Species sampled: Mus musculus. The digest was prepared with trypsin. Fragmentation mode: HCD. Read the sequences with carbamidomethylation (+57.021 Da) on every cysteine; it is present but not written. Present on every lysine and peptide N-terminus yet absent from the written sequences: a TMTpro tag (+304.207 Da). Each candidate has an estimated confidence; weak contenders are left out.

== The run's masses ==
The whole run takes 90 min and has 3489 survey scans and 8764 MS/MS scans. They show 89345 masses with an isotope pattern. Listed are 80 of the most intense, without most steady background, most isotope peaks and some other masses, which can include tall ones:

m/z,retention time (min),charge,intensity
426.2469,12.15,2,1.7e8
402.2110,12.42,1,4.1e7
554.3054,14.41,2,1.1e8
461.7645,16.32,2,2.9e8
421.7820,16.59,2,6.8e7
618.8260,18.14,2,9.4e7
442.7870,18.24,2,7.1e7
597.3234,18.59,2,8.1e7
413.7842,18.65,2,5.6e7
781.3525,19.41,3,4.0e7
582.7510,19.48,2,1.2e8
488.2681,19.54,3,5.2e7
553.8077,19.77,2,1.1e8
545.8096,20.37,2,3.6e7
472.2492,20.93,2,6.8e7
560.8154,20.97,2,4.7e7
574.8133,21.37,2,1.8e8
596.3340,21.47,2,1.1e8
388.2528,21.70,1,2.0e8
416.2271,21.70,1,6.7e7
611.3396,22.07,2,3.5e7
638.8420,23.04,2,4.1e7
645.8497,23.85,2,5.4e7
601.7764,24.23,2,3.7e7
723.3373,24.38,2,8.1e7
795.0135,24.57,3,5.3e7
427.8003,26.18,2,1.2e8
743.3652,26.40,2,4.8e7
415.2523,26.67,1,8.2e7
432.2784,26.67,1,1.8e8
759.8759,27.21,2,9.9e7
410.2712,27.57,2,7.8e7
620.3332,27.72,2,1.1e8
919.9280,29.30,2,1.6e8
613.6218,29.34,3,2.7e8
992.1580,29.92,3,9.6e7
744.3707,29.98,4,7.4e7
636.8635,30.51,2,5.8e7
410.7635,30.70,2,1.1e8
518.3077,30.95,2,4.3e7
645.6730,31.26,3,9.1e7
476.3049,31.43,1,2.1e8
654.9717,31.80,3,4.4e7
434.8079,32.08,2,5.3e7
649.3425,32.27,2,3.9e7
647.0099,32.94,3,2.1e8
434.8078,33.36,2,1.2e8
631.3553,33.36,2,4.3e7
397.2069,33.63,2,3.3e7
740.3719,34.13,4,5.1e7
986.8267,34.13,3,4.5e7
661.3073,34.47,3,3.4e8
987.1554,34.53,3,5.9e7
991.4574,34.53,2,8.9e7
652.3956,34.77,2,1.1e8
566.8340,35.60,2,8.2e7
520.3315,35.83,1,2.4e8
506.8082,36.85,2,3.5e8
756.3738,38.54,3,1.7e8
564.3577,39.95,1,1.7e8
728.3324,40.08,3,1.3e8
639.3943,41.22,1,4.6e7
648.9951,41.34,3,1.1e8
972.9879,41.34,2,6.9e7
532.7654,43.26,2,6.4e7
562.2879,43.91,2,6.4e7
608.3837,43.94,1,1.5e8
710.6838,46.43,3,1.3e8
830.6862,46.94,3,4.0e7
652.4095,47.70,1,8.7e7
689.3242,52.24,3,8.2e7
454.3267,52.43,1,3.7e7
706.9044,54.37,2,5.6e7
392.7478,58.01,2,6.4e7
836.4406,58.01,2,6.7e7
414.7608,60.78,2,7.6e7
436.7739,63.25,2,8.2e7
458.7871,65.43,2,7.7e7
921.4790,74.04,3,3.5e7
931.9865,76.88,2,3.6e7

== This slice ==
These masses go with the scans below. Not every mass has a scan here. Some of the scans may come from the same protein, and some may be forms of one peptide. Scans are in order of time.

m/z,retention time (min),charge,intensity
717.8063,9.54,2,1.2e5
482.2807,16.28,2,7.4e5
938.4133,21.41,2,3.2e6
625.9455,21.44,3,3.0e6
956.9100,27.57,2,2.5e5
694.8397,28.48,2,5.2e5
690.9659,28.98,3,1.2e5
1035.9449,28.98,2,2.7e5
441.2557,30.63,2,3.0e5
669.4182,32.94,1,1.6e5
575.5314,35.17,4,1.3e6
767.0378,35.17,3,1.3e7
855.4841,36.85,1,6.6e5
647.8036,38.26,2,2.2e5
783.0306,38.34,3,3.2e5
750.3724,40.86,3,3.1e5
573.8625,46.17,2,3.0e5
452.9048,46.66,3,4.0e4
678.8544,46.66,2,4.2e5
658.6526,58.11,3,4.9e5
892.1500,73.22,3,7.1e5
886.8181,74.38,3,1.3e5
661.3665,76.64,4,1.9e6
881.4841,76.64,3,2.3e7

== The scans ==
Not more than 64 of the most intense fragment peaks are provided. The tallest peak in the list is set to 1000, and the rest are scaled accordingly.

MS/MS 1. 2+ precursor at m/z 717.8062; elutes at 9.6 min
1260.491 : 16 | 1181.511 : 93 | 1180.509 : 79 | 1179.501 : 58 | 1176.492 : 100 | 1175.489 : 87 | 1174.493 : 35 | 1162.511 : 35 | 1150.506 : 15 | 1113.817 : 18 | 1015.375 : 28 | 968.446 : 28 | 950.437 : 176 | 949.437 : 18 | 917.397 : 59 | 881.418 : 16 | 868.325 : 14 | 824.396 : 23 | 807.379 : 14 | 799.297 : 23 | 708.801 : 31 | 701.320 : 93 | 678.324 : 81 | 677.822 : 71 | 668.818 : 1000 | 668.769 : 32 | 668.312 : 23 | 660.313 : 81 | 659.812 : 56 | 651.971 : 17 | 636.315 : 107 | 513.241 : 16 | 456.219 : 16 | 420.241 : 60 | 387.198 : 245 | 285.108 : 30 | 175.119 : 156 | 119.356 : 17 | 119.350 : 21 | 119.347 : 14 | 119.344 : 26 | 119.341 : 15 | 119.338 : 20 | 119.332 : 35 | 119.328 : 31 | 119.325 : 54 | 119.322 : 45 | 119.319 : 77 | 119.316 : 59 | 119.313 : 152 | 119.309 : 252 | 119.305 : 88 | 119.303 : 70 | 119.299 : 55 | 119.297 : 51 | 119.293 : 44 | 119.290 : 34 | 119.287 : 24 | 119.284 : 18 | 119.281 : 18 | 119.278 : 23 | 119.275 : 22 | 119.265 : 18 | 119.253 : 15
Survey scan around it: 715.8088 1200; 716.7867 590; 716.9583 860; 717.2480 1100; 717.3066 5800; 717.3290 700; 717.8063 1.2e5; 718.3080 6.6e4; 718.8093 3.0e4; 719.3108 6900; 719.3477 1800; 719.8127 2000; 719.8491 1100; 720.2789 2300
Peptide: DTDSTGS[Phospho]PDR
Conf.: 99%
From: SH3-containing GRB2-like protein 3-interacting protein 1 (Sgip1, Q8VD37)
Identified fragments: {"y1": 175.12, "y3": 387.20, "b1": 420.24, "y4-H3PO4": 456.22, "y5-H3PO4": 513.24, "b3": 636.32, "parent-H3PO4^2": 668.82, "y7-H3PO4": 701.32, "parent-H2O^2": 708.80, "y7": 799.30, "b5": 824.40, "b6": 881.42, "y9-H3PO4": 917.40, "b7-H3PO4": 950.44, "y9": 1015.38, "b9-H3PO4": 1162.51, "b9": 1260.49}

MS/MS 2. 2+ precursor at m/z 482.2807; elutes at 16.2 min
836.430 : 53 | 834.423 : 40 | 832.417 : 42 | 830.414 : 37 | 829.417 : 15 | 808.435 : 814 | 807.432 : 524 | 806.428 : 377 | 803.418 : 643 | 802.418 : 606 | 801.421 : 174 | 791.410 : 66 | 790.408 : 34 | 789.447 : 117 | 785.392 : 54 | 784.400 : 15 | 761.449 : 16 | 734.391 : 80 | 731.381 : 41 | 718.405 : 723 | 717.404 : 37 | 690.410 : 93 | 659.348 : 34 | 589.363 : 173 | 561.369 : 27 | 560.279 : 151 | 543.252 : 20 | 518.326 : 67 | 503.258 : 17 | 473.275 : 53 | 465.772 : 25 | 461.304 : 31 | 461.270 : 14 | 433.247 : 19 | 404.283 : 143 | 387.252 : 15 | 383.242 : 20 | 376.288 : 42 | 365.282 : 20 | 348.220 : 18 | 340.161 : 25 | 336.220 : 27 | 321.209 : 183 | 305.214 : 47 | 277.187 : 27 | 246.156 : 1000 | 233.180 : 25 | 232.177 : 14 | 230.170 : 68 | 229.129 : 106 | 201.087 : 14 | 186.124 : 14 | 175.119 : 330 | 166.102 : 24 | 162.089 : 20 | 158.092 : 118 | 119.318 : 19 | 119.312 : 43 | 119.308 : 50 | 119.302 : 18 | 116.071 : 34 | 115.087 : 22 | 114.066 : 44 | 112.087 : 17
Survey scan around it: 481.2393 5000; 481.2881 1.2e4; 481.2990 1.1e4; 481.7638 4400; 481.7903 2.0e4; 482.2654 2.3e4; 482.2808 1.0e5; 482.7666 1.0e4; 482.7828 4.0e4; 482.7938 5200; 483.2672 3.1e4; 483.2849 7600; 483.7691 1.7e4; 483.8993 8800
Peptide: VGGAEAR
Conf.: 98%
From: Streptavidin (P22629, Streptomyces avidinii), a common contaminant
Identified fragments: {"imm R-NH3": 112.09, "y1-NH3": 158.09, "y1": 175.12, "y2-NH3": 229.13, "y2": 246.16, "whole tag": 305.21, "a1": 376.29, "b1": 404.28, "b2": 461.30, "parent-H2O^2": 473.28, "y5": 503.26, "b3": 518.33, "y6-NH3": 543.25, "y6": 560.28, "a4": 561.37, "b4": 589.36, "a5": 690.41, "b5": 718.41, "a6": 761.45, "b6": 789.45}

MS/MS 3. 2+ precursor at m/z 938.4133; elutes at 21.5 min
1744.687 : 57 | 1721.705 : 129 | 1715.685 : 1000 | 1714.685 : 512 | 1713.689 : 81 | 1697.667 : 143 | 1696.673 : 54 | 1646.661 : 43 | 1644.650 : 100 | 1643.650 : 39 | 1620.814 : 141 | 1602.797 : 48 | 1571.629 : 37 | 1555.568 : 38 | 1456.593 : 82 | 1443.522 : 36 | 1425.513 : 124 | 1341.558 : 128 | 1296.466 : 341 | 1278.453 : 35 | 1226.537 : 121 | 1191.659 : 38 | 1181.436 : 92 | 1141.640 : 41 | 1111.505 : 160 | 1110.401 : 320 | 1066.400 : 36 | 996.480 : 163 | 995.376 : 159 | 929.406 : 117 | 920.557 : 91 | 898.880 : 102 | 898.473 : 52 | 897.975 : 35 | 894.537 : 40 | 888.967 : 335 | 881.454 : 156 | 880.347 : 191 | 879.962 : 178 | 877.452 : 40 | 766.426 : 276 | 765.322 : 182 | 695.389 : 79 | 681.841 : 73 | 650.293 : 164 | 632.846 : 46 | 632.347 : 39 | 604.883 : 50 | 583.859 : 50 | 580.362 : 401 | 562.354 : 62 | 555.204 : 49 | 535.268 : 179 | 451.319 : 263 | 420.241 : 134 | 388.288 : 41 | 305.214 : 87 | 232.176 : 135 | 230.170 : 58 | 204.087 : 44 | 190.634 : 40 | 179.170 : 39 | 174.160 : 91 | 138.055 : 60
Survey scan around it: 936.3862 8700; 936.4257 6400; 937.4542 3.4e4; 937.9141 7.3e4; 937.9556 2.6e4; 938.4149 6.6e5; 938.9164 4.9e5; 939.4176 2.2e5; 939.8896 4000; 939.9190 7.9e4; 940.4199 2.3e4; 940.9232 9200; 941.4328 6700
Peptide: DDDDDDDADEK
Conf.: 99%
From: E3 ubiquitin-protein ligase UBR4 (Ubr4, A2AN08)
Identified fragments: {"whole tag": 305.21, "b1": 420.24, "y1": 451.32, "b2": 535.27, "y2-H2O": 562.35, "y2": 580.36, "b3": 650.29, "y3": 695.39, "b4": 765.32, "y4": 766.43, "b5": 880.35, "y5": 881.45, "parent-H2O^2": 929.41, "b6": 995.38, "y6": 996.48, "b7": 1110.40, "y7": 1111.51, "b8": 1181.44, "y8": 1226.54, "b9-H2O": 1278.45, "b9": 1296.47, "y9": 1341.56, "b10": 1425.51, "y10": 1456.59}

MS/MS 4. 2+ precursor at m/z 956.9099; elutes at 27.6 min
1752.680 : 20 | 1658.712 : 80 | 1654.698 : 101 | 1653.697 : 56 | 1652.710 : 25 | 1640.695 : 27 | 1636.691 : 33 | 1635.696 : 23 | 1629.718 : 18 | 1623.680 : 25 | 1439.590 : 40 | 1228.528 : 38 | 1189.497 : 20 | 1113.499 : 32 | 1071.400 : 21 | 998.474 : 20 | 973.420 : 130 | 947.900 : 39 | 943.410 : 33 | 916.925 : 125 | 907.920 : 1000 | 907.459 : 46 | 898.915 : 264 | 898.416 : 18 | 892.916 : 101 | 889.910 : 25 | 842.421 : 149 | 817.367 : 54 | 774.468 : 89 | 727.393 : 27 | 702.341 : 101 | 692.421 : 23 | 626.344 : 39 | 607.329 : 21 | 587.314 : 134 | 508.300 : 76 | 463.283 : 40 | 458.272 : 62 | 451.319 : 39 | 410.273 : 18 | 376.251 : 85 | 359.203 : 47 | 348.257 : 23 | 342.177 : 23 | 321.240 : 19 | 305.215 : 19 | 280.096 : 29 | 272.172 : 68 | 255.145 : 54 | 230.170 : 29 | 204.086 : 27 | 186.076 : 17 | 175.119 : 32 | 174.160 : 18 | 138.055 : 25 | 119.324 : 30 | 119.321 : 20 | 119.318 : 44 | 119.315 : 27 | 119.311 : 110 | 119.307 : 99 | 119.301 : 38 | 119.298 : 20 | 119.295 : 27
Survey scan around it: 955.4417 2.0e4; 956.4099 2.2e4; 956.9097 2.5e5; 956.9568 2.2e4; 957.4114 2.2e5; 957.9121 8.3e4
Peptide: ASYTDSS[Phospho]DDEVSPR
Conf.: 60%
Lower-ranked matches: ASYTDS[Phospho]SDDEVSPR (40%)
From: S-adenosylhomocysteine hydrolase-like protein 1 (Ahcyl1, Q80SW1)
Identified fragments (top candidate): {"y1": 175.12, "y2-NH3": 255.15, "y2": 272.17, "whole tag": 305.22, "y3-NH3": 342.18, "a1": 348.26, "y3": 359.20, "b1": 376.25, "y4": 458.27, "b2": 463.28, "y5": 587.31, "b3": 626.34, "y6": 702.34, "b4": 727.39, "y7": 817.37, "b5": 842.42, "parent-H3PO4^2": 907.92, "parent-H2O^2": 947.90, "y9-H3PO4": 973.42, "b7-H3PO4": 998.47, "y9": 1071.40, "b8-H3PO4": 1113.50, "y11-H3PO4": 1189.50, "b9-H3PO4": 1228.53, "y13-H3PO4": 1439.59}

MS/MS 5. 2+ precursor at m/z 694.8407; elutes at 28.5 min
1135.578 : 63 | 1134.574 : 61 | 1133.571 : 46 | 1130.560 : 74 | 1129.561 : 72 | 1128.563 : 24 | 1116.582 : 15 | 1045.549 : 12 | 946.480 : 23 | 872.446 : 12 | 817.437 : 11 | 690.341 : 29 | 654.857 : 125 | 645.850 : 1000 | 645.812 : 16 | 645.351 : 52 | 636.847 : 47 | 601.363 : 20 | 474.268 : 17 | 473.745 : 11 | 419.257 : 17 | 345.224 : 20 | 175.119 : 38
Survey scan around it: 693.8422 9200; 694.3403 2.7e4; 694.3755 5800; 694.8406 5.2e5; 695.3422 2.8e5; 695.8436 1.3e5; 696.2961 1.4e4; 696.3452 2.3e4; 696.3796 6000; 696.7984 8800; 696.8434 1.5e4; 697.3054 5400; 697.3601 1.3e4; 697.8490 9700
Peptide: NLS[Phospho]SEEVAR
Conf.: 95%
From: SH3-containing GRB2-like protein 3-interacting protein 1 (Sgip1, Q8VD37)
Identified fragments: {"y1": 175.12, "y3": 345.22, "b1": 419.26, "y4": 474.27, "b3-H3PO4": 601.36, "parent-H3PO4^2": 645.85, "y6": 690.34, "b5-H3PO4": 817.44, "y8-H3PO4": 872.45, "b6-H3PO4": 946.48, "b7-H3PO4": 1045.55, "b8-H3PO4": 1116.58}

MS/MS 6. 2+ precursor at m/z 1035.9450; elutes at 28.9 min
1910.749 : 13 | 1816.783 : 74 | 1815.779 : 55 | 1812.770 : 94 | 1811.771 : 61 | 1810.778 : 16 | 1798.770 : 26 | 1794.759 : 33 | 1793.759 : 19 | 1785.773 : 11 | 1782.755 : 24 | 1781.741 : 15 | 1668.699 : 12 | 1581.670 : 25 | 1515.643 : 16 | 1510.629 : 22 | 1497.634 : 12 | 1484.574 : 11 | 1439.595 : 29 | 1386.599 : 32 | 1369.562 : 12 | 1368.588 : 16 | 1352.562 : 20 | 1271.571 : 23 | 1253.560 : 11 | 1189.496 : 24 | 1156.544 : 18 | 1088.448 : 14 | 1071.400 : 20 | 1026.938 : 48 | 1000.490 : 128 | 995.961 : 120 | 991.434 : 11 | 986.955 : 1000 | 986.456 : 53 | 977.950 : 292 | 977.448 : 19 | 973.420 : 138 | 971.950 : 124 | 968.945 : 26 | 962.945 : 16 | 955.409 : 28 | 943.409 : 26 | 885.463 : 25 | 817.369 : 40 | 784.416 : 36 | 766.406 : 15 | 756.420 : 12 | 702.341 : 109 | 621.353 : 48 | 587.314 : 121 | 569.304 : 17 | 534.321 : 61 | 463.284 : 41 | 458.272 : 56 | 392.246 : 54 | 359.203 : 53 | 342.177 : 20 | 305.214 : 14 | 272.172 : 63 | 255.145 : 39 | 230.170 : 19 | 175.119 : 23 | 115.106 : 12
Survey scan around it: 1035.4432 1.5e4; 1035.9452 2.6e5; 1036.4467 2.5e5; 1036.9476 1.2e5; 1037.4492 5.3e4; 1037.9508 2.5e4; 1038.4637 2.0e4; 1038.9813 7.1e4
Peptide: SAASYTDSS[Phospho]DDEVSPR
Conf.: 60%
Lower-ranked matches: SAASYTDS[Phospho]SDDEVSPR (40%)
From: S-adenosylhomocysteine hydrolase-like protein 1 (Ahcyl1, Q80SW1)
Identified fragments (top candidate): {"y1": 175.12, "y2-NH3": 255.15, "y2": 272.17, "whole tag": 305.21, "y3-NH3": 342.18, "y3": 359.20, "b1": 392.25, "y4": 458.27, "b2": 463.28, "b3": 534.32, "y5-H2O": 569.30, "y5": 587.31, "b4": 621.35, "y6": 702.34, "a5": 756.42, "b5-H2O": 766.41, "b5": 784.42, "y7": 817.37, "b6": 885.46, "y9-H3PO4": 973.42, "parent-H3PO4^2": 986.96, "b7": 1000.49, "parent-H2O^2": 1026.94, "y9": 1071.40, "y10-H3PO4": 1088.45, "b9-H3PO4": 1156.54, "y11-H3PO4": 1189.50, "b10-H3PO4": 1271.57, "y12-H3PO4": 1352.56, "b11-H3PO4": 1386.60, "y13-H3PO4": 1439.60, "b11": 1484.57, "y14-H3PO4": 1510.63, "b12-H3PO4": 1515.64, "y15-H3PO4": 1581.67}

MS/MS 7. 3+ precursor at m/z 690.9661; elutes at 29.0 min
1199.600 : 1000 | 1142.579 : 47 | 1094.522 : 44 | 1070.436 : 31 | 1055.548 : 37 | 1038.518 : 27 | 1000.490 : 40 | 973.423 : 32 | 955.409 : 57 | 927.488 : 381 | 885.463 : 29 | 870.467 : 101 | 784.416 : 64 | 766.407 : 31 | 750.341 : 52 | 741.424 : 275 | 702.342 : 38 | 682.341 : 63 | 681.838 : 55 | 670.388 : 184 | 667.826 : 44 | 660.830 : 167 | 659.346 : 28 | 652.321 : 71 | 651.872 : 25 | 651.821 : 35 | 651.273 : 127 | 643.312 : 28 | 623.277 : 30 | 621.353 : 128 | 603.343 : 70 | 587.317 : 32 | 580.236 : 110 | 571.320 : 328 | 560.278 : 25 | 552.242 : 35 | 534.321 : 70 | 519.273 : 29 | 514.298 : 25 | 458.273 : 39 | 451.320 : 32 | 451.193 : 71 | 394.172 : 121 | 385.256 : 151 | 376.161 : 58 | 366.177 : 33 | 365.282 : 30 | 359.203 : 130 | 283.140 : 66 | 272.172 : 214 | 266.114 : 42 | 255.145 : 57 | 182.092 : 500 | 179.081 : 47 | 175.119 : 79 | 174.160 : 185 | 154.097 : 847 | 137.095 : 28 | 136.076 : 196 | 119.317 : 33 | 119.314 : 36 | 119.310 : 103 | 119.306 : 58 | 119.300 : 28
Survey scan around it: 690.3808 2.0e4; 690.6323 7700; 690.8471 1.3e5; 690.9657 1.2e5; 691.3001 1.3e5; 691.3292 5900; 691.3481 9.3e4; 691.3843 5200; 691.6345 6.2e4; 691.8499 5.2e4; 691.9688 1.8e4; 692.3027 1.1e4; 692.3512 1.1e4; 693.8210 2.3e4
Peptide: SAASYTDS[Phospho]SDDEVSPR
Conf.: 50%
Lower-ranked matches: SAASYTDSS[Phospho]DDEVSPR (45%)
From: S-adenosylhomocysteine hydrolase-like protein 1 (Ahcyl1, Q80SW1)
Identified fragments (top candidate): {"imm Y": 136.08, "y1": 175.12, "y2-NH3": 255.15, "y2": 272.17, "y3": 359.20, "y4": 458.27, "b3": 534.32, "y5": 587.32, "b4-H2O": 603.34, "b4": 621.35, "y6": 702.34, "b5-H2O": 766.41, "b5": 784.42, "b6": 885.46, "y9-H3PO4": 973.42, "b7": 1000.49}

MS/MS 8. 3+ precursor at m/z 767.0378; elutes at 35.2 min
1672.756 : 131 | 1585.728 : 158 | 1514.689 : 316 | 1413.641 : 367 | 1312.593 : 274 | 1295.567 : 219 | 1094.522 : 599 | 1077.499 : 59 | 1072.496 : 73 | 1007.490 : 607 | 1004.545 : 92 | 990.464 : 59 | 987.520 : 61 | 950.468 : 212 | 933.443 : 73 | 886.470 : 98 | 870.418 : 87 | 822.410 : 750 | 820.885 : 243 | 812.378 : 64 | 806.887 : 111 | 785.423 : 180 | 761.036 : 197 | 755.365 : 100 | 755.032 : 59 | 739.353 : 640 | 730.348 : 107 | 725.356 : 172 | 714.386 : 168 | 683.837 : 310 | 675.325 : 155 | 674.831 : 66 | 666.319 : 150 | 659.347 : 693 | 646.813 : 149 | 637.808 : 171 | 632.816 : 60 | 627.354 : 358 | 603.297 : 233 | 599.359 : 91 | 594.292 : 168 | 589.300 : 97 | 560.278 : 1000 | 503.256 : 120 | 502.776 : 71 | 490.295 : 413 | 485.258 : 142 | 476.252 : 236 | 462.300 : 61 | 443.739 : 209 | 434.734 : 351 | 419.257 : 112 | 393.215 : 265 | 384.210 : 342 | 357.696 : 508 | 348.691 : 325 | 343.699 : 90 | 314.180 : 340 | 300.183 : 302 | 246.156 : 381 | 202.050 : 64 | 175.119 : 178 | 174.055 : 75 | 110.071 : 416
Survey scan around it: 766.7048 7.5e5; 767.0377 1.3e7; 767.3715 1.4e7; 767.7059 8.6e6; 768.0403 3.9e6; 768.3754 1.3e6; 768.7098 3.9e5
Against scan 2, this peptide measures about 1335.54 Da heavier. Recurring here: that scan's y1, y2, y5 and y6.
Peptide: NAHSATTW[Dioxidation]SGQYVGGAEAR
Conf.: 90%
From: Streptavidin (P22629, Streptomyces avidinii), a common contaminant
Identified fragments: {"imm H": 110.07, "y1": 175.12, "y2": 246.16, "b3^2": 314.18, "b4-H2O^2": 348.69, "b4^2": 357.70, "b5-H2O^2": 384.21, "b5^2": 393.22, "b1": 419.26, "b6-H2O^2": 434.73, "b6^2": 443.74, "a2": 462.30, "b7-H2O^2": 485.26, "b2": 490.30, "y5": 503.26, "y6": 560.28, "b8-H2O^2": 594.29, "a3": 599.36, "b8^2": 603.30, "b3": 627.35, "b9-H2O^2": 637.81, "b9^2": 646.81, "y7": 659.35, "b10-H2O^2": 666.32, "b10^2": 675.33, "b4": 714.39, "b11-H2O^2": 730.35, "b11^2": 739.35, "parent-H2O^3": 761.04, "b5": 785.42, "b12-NH3^2": 812.38, "b12^2": 820.89, "y8": 822.41, "b13^2": 870.42, "b6": 886.47, "y9-NH3": 933.44, "y9": 950.47, "b7": 987.52, "y10-NH3": 990.46, "y10": 1007.49, "y11-NH3": 1077.50, "y11": 1094.52, "y12-NH3": 1295.57, "y12": 1312.59, "y13": 1413.64, "y14": 1514.69, "y15": 1585.73, "y16": 1672.76}

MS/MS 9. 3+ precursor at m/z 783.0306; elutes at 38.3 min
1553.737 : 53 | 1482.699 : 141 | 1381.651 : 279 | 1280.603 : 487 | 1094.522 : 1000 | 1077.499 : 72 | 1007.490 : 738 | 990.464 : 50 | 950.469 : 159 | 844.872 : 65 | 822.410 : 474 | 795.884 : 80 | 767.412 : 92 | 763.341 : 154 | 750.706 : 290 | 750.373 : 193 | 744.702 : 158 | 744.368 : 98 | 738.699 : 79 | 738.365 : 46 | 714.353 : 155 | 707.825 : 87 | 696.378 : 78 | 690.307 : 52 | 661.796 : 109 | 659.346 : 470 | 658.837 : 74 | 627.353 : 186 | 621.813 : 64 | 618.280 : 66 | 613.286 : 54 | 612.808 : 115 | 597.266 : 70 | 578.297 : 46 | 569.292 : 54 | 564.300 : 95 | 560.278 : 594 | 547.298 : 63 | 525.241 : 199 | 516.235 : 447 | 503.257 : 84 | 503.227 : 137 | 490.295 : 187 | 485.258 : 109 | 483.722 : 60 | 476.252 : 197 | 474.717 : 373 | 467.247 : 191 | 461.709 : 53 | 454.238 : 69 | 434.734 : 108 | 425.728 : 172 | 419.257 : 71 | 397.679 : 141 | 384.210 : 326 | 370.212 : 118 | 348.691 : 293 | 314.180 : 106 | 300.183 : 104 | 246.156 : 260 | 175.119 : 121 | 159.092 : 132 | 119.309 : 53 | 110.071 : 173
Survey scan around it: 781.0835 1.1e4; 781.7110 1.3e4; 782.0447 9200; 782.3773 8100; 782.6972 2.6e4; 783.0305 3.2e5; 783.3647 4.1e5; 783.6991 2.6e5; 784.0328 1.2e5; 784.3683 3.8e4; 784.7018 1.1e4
Relative to scan 8, the neutral mass is about 47.98 Da heavier. Shared peaks include scan 8's y2, y5, y6, y7, y8, y9, y10 and y11. Moved by the same mass, divided by the ion's charge: scan 8's b11^2 to 763.34, b12^2 to 844.87.
Peptide: NAHS[Phospho]ATTWSGQYVGGAEAR
Conf.: 99%
From: Streptavidin (P22629, Streptomyces avidinii), a common contaminant
Identified fragments: {"imm H": 110.07, "imm W": 159.09, "y1": 175.12, "y2": 246.16, "b3^2": 314.18, "b4-H3PO4^2": 348.69, "b5-H3PO4^2": 384.21, "b4^2": 397.68, "b1": 419.26, "b6-H3PO4^2": 434.73, "b6-H2O^2": 474.72, "b6^2": 483.72, "b7-H3PO4^2": 485.26, "b2": 490.30, "y5": 503.26, "b7-H2O^2": 525.24, "y6": 560.28, "b8-H3PO4^2": 578.30, "b8-H2O^2": 618.28, "b9-H3PO4^2": 621.81, "b3": 627.35, "y7": 659.35, "b9-H2O^2": 661.80, "b10-H2O^2": 690.31, "b4-H3PO4": 696.38, "b11-H3PO4^2": 714.35, "parent-H3PO4^3": 750.37, "parent-H3PO4^3+i": 750.71, "b11^2": 763.34, "b5-H3PO4": 767.41, "b12-H3PO4^2": 795.88, "y8": 822.41, "b12^2": 844.87, "y9": 950.47, "y10-NH3": 990.46, "y10": 1007.49, "y11-NH3": 1077.50, "y11": 1094.52, "y12": 1280.60, "y13": 1381.65, "y14": 1482.70, "y15": 1553.74}

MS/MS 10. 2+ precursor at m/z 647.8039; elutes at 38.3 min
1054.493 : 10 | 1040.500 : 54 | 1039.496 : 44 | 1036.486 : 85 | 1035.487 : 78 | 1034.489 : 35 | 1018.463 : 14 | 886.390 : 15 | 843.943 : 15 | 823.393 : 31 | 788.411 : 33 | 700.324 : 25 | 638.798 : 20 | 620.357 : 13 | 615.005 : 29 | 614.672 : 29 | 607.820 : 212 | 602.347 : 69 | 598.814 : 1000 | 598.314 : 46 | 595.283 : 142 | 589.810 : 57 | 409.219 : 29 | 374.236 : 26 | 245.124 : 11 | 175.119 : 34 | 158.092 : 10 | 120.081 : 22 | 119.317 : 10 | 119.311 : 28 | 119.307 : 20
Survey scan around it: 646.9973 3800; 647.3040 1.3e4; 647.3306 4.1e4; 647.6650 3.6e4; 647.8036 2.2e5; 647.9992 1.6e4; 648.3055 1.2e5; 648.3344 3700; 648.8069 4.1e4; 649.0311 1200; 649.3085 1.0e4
Peptide: S[Phospho]LDGEFSR
Conf.: 99%
From: Erythrocyte membrane protein band 4.1 like 1 (Epb41l1, E9PV14)
Identified fragments: {"imm F": 120.08, "y1-NH3": 158.09, "y1": 175.12, "y2-NH3": 245.12, "y3": 409.22, "y5": 595.28, "parent-H3PO4^2": 598.81, "b3-H3PO4": 602.35, "parent-H2O^2": 638.80, "b3": 700.32, "b5-H3PO4": 788.41, "y7": 823.39, "b5": 886.39}

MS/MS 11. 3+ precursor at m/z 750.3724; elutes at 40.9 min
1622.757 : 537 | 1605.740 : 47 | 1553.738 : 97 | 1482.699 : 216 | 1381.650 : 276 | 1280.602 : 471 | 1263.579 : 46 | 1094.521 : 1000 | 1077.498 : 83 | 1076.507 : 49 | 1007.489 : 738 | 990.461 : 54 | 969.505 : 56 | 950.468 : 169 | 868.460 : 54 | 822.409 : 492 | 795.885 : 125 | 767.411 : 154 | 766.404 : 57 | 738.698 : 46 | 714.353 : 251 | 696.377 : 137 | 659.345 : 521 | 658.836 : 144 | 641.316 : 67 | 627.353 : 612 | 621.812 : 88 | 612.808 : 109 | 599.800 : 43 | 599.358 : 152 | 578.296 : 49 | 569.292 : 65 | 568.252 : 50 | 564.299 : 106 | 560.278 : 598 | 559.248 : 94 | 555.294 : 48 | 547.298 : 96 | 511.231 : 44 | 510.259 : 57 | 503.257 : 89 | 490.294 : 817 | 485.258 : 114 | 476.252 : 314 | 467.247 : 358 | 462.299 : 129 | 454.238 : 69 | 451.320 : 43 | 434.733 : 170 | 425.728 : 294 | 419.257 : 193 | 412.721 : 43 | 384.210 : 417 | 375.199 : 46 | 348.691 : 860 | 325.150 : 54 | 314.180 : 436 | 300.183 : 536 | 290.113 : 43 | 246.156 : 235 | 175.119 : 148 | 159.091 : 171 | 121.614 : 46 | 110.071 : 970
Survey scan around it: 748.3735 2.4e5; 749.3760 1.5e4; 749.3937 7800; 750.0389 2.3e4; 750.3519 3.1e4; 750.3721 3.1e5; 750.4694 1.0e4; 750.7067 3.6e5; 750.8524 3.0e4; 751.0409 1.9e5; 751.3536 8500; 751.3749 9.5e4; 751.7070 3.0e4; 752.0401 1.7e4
Relative to scan 8, the neutral mass is about 50.00 Da lighter. Recurring here: scan 8's y2, y5, y6, y7, y8, y9, y10 and y11. Moved by the same mass, divided by the ion's charge: scan 8's b8^2 to 578.30, b9^2 to 621.81, b11^2 to 714.35, b12^2 to 795.89, y16 to 1622.76.
Peptide: NAHS[Dehydrated]ATTWSGQYVGGAEAR
Conf.: 90%
From: Streptavidin (P22629, Streptomyces avidinii), a common contaminant
Identified fragments: {"imm H": 110.07, "imm W": 159.09, "y1": 175.12, "y2": 246.16, "b3^2": 314.18, "b4^2": 348.69, "y3": 375.20, "b5^2": 384.21, "b1": 419.26, "b6-H2O^2": 425.73, "b6^2": 434.73, "a2": 462.30, "b7-H2O^2": 476.25, "b7^2": 485.26, "b2": 490.29, "y5": 503.26, "y6": 560.28, "b8-H2O^2": 569.29, "b8^2": 578.30, "a3": 599.36, "b9-H2O^2": 612.81, "b9^2": 621.81, "b3": 627.35, "b10-H2O^2": 641.32, "y7": 659.35, "b4": 696.38, "b11^2": 714.35, "b5": 767.41, "b12^2": 795.89, "y8": 822.41, "b6": 868.46, "y9": 950.47, "b7": 969.51, "y10-NH3": 990.46, "y10": 1007.49, "y11-H2O": 1076.51, "y11-NH3": 1077.50, "y11": 1094.52, "y12-NH3": 1263.58, "y12": 1280.60, "y13": 1381.65, "y14": 1482.70, "y15": 1553.74, "y16-NH3": 1605.74, "y16": 1622.76}

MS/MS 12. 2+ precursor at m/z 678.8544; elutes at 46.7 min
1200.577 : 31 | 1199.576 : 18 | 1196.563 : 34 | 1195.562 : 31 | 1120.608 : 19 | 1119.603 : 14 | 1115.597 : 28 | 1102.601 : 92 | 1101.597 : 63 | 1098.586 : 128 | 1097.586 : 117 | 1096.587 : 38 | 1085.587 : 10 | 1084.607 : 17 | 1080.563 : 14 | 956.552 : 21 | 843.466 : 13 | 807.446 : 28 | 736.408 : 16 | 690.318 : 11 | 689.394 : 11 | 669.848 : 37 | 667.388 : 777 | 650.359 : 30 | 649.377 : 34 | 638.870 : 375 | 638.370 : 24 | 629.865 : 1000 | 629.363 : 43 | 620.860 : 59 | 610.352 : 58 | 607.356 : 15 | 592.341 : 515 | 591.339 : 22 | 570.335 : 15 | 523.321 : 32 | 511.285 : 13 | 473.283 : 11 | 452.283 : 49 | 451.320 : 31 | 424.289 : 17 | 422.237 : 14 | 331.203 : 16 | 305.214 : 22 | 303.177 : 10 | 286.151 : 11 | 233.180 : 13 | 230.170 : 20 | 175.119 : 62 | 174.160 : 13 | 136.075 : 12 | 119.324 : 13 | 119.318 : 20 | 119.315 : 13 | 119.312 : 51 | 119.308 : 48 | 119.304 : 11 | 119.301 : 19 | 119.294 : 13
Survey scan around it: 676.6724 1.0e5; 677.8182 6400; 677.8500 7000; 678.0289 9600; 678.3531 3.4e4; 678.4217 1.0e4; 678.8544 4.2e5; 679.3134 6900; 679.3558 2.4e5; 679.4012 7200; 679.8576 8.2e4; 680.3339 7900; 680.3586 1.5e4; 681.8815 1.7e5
Peptide: FAS[Phospho]PPGLQR
Conf.: 99%
From: Erythrocyte membrane protein band 4.1 like 1 (Epb41l1, E9PV14)
Identified fragments: {"y1": 175.12, "y2-NH3": 286.15, "y2": 303.18, "whole tag": 305.21, "a1": 424.29, "b1": 452.28, "y4": 473.28, "b2": 523.32, "y5": 570.34, "b3-H3PO4": 592.34, "parent-H3PO4^2": 629.87, "y6-NH3": 650.36, "y6": 667.39, "parent-H2O^2": 669.85, "b4-H3PO4": 689.39, "b3": 690.32, "y7-H3PO4": 736.41, "y8-H3PO4": 807.45, "b6-H3PO4": 843.47, "b7-H3PO4": 956.55, "b8-H3PO4": 1084.61}

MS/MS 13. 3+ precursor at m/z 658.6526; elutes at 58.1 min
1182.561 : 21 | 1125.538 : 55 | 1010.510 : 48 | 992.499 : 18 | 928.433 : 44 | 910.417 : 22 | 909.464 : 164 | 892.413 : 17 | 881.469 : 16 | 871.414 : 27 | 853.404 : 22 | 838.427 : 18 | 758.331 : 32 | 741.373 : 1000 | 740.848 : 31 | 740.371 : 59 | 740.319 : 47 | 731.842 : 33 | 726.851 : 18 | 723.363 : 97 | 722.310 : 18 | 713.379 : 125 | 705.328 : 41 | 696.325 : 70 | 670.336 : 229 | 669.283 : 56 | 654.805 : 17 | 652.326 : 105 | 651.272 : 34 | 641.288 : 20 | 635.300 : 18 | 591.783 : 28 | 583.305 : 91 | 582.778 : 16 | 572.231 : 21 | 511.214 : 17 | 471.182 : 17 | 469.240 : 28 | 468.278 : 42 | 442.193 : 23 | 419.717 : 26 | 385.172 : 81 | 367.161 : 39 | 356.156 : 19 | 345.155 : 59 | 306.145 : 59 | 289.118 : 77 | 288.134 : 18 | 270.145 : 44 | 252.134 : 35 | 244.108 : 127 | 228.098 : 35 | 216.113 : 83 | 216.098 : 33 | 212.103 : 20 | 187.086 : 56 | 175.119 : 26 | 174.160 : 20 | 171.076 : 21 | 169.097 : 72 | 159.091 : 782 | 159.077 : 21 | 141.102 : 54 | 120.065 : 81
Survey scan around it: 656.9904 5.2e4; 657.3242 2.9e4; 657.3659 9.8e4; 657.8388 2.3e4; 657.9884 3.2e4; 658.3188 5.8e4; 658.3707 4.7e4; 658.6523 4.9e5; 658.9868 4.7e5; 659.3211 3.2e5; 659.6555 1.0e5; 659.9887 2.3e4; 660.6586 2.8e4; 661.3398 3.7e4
Peptide: YDSAPATDGSGTALGWT
Conf.: 99%
From: Streptavidin (P22629, Streptomyces avidinii), a common contaminant
Identified fragments: {"y1": 120.07, "int. AP-CO": 141.10, "int. SA": 159.08, "imm W": 159.09, "int. AP": 169.10, "int. GW-CO": 216.11, "int. GW": 244.11, "int. PAT-H2O": 252.13, "int. PAT": 270.15, "y2-H2O": 288.13, "y2": 306.15, "y3-H2O": 345.16, "int. PATD": 385.17, "int. PATDG": 442.19, "b1": 468.28, "b2": 583.31, "b3-H2O": 652.33, "b3": 670.34, "a4": 713.38, "b4-H2O": 723.36, "b4": 741.37, "b5": 838.43, "a6": 881.47, "b6": 909.46, "b7-H2O": 992.50, "b7": 1010.51, "b8": 1125.54, "b9": 1182.56}

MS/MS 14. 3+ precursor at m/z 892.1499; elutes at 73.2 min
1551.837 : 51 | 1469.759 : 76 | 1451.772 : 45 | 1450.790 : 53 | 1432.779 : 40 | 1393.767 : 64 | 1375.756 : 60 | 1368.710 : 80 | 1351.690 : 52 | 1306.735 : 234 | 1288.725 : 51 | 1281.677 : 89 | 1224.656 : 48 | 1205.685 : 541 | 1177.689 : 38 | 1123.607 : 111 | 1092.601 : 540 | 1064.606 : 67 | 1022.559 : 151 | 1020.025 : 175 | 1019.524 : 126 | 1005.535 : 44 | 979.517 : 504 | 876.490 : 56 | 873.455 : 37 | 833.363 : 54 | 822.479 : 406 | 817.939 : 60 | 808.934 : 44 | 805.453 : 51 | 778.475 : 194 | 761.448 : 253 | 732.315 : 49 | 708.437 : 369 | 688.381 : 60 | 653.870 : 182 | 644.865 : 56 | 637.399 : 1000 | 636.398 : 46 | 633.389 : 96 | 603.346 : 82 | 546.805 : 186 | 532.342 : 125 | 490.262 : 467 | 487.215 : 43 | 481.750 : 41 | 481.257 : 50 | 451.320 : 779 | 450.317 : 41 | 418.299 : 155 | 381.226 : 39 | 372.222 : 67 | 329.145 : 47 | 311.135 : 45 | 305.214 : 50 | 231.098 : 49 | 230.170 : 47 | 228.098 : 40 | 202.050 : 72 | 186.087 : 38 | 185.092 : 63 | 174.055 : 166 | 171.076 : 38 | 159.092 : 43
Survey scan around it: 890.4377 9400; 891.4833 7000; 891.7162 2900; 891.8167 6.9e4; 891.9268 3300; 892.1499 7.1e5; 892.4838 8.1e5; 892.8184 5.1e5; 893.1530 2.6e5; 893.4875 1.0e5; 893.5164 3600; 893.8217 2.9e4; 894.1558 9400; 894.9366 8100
Peptide: INTQW[Dioxidation]LLTSGTTEANAWK
Conf.: 90%
From: Streptavidin (P22629, Streptomyces avidinii), a common contaminant
Identified fragments: {"imm W": 159.09, "int. AN": 186.09, "int. TE": 231.10, "whole tag": 305.21, "b1": 418.30, "y1": 451.32, "b2": 532.34, "b3": 633.39, "y2": 637.40, "y3": 708.44, "b4": 761.45, "y4-NH3": 805.45, "y4": 822.48, "y5-NH3": 876.49, "b5": 979.52, "y6-NH3": 1005.54, "y6": 1022.56, "a6": 1064.61, "b6": 1092.60, "y7": 1123.61, "a7": 1177.69, "b7": 1205.69, "y8": 1224.66, "y9": 1281.68, "b8-H2O": 1288.73, "b8": 1306.74, "y10-NH3": 1351.69, "y10": 1368.71, "b9-H2O": 1375.76, "b9": 1393.77, "b10-H2O": 1432.78, "b10": 1450.79, "y11": 1469.76, "b11": 1551.84}

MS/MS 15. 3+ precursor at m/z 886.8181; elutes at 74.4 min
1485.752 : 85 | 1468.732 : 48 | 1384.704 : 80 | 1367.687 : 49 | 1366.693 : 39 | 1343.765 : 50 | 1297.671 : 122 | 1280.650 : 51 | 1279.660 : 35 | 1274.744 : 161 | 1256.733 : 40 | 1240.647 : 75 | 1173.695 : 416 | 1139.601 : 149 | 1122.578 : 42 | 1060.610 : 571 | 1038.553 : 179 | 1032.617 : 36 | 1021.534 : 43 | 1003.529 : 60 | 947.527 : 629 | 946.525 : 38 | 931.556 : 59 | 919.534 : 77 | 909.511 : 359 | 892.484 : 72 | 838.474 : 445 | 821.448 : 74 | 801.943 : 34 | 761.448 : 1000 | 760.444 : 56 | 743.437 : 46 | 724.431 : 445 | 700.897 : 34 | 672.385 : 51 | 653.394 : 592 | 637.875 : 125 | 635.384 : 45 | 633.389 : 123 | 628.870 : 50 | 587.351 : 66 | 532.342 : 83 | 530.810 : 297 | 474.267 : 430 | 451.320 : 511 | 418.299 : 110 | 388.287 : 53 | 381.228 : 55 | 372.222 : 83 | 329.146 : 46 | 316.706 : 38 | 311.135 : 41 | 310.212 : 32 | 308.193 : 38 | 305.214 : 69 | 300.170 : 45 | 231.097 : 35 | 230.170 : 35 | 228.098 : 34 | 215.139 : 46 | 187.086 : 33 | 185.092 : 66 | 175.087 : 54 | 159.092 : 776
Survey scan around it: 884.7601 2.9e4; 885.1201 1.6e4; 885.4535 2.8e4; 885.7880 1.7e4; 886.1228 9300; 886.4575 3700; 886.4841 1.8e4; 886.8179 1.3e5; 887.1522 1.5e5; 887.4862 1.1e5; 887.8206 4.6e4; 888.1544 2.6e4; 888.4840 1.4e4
Compared with scan 14, this peptide measures about 16.00 Da lighter. The peaks in common include that scan's b1, b2, b3, b4 and y1.
Peptide: INTQWLLTSGTTEANAW[Oxidation]K
Conf.: 90%
From: Streptavidin (P22629, Streptomyces avidinii), a common contaminant
Identified fragments: {"imm W": 159.09, "int. LT": 215.14, "int. TE": 231.10, "int. WL": 300.17, "whole tag": 305.21, "b1": 418.30, "y1": 451.32, "b2": 532.34, "b3": 633.39, "y2-H2O": 635.38, "y2": 653.39, "y3": 724.43, "b4-H2O": 743.44, "b4": 761.45, "y4-NH3": 821.45, "y4": 838.47, "y5-NH3": 892.48, "y5": 909.51, "a5": 919.53, "b5": 947.53, "y6-NH3": 1021.53, "a6": 1032.62, "y6": 1038.55, "b6": 1060.61, "y7-NH3": 1122.58, "y7": 1139.60, "b7": 1173.70, "y8": 1240.65, "b8-H2O": 1256.73, "b8": 1274.74, "y9-H2O": 1279.66, "y9-NH3": 1280.65, "y9": 1297.67, "b9-H2O": 1343.77, "y10-H2O": 1366.69, "y10-NH3": 1367.69, "y10": 1384.70, "y11-NH3": 1468.73, "y11": 1485.75}

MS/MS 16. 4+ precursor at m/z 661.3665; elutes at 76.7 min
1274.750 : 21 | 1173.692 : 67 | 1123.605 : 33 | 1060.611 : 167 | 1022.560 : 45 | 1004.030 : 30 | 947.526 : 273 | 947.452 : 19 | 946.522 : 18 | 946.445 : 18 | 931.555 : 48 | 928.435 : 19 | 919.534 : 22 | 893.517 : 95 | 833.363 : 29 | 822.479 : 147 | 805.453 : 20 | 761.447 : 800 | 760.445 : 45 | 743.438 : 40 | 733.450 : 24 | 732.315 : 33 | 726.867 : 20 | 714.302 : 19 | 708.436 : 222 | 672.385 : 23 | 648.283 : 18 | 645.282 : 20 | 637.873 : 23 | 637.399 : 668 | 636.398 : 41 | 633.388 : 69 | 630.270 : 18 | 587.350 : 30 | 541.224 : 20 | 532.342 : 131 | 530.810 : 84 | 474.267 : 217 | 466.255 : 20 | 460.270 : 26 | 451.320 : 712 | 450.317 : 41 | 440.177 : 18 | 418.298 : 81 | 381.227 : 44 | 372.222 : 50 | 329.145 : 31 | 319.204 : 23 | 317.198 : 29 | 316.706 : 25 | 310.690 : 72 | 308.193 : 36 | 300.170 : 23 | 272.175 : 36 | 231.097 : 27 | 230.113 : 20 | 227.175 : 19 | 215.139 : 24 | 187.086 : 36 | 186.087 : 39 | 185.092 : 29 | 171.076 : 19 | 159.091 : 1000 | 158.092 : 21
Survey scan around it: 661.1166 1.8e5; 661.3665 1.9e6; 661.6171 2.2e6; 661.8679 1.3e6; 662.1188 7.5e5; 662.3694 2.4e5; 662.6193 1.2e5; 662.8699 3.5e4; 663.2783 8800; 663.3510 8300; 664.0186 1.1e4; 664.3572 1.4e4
Compared with scan 15, the neutral mass is about 16.00 Da lighter. The peaks in common include that scan's b2, b3, b4, b5, b6, b7, b8 and y1. Moved by the same mass: scan 15's y2 to 637.40, y3 to 708.44, y4 to 822.48, y5 to 893.52, y6 to 1022.56.
Peptide: INTQWLLTSGTTEANAWK
Conf.: 99%
From: Streptavidin (P22629, Streptomyces avidinii), a common contaminant
Identified fragments: {"int. AN-CO": 158.09, "imm W": 159.09, "int. AN": 186.09, "int. LT": 215.14, "int. LL": 227.18, "int. TQ": 230.11, "int. TE": 231.10, "int. WL-CO": 272.18, "int. WL": 300.17, "y2-NH3^2": 310.69, "y2^2": 319.20, "b1": 418.30, "y1": 451.32, "b2": 532.34, "b3": 633.39, "y2": 637.40, "y3": 708.44, "y11-NH3^2": 726.87, "a4": 733.45, "b4-H2O": 743.44, "b4": 761.45, "y4-NH3": 805.45, "y4": 822.48, "y5": 893.52, "a5": 919.53, "b5": 947.53, "y6": 1022.56, "b6": 1060.61, "y7": 1123.61, "b7": 1173.69, "b8": 1274.75}

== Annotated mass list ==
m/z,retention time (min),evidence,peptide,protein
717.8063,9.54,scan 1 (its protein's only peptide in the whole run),DTDSTGS[Phospho]PDR,Sgip1 (rests on one peptide)
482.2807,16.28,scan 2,VGGAEAR,"Streptavidin (P22629) of Streptomyces avidinii, a contaminant"
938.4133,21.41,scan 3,DDDDDDDADEK,Ubr4
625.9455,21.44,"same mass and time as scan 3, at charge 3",DDDDDDDADEK,Ubr4
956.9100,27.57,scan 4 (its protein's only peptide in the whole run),ASYTDSS[Phospho]DDEVSPR (site uncertain),Ahcyl1 (rests on one peptide)
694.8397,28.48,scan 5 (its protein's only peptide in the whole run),NLS[Phospho]SEEVAR,Sgip1 (rests on one peptide)
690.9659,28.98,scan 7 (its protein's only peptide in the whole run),SAASYTDS[Phospho]SDDEVSPR (site uncertain),Ahcyl1 (rests on one peptide)
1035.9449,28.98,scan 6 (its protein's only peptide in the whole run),SAASYTDSS[Phospho]DDEVSPR (site uncertain),Ahcyl1 (rests on one peptide)
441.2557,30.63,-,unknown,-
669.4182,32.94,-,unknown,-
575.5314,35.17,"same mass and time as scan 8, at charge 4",NAHSATTW[Dioxidation]SGQYVGGAEAR,"Streptavidin (P22629) of Streptomyces avidinii, a contaminant"
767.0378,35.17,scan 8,NAHSATTW[Dioxidation]SGQYVGGAEAR,"Streptavidin (P22629) of Streptomyces avidinii, a contaminant"
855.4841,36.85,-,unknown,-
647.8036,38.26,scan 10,S[Phospho]LDGEFSR,Epb41l1
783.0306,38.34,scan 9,NAHS[Phospho]ATTWSGQYVGGAEAR,"Streptavidin (P22629) of Streptomyces avidinii, a contaminant"
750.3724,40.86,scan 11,NAHS[Dehydrated]ATTWSGQYVGGAEAR,"Streptavidin (P22629) of Streptomyces avidinii, a contaminant"
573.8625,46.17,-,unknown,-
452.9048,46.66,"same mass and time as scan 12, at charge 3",FAS[Phospho]PPGLQR,Epb41l1
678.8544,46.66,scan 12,FAS[Phospho]PPGLQR,Epb41l1
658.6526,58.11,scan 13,YDSAPATDGSGTALGWT,"Streptavidin (P22629) of Streptomyces avidinii, a contaminant"
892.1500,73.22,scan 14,INTQW[Dioxidation]LLTSGTTEANAWK,"Streptavidin (P22629) of Streptomyces avidinii, a contaminant"
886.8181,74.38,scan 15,INTQWLLTSGTTEANAW[Oxidation]K,"Streptavidin (P22629) of Streptomyces avidinii, a contaminant"
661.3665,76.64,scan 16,INTQWLLTSGTTEANAWK,"Streptavidin (P22629) of Streptomyces avidinii, a contaminant"
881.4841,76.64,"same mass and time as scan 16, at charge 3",INTQWLLTSGTTEANAWK,"Streptavidin (P22629) of Streptomyces avidinii, a contaminant"

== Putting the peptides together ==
- Scans 1 and 5: 2 peptides of SH3-containing GRB2-like protein 3-interacting protein 1 (Sgip1, Q8VD37). These scans cover residues 21-30 and 167-175 of its 806 residues.
- Scans 2, 8, 9, 11, 13, 14, 15 and 16: 4 peptides of Streptavidin (P22629, Streptomyces avidinii), a common contaminant. These scans cover residues 84-100 and 109-145 of its 183 residues.
- Scans 4, 6 and 7: 2 peptides of S-adenosylhomocysteine hydrolase-like protein 1 (Ahcyl1, Q80SW1). These scans cover residues 77-92 of its 530 residues.
- Scans 10 and 12: 2 peptides of Erythrocyte membrane protein band 4.1 like 1 (Epb41l1, E9PV14). These scans cover residues 430-437 and 1226-1234 of its 1556 residues.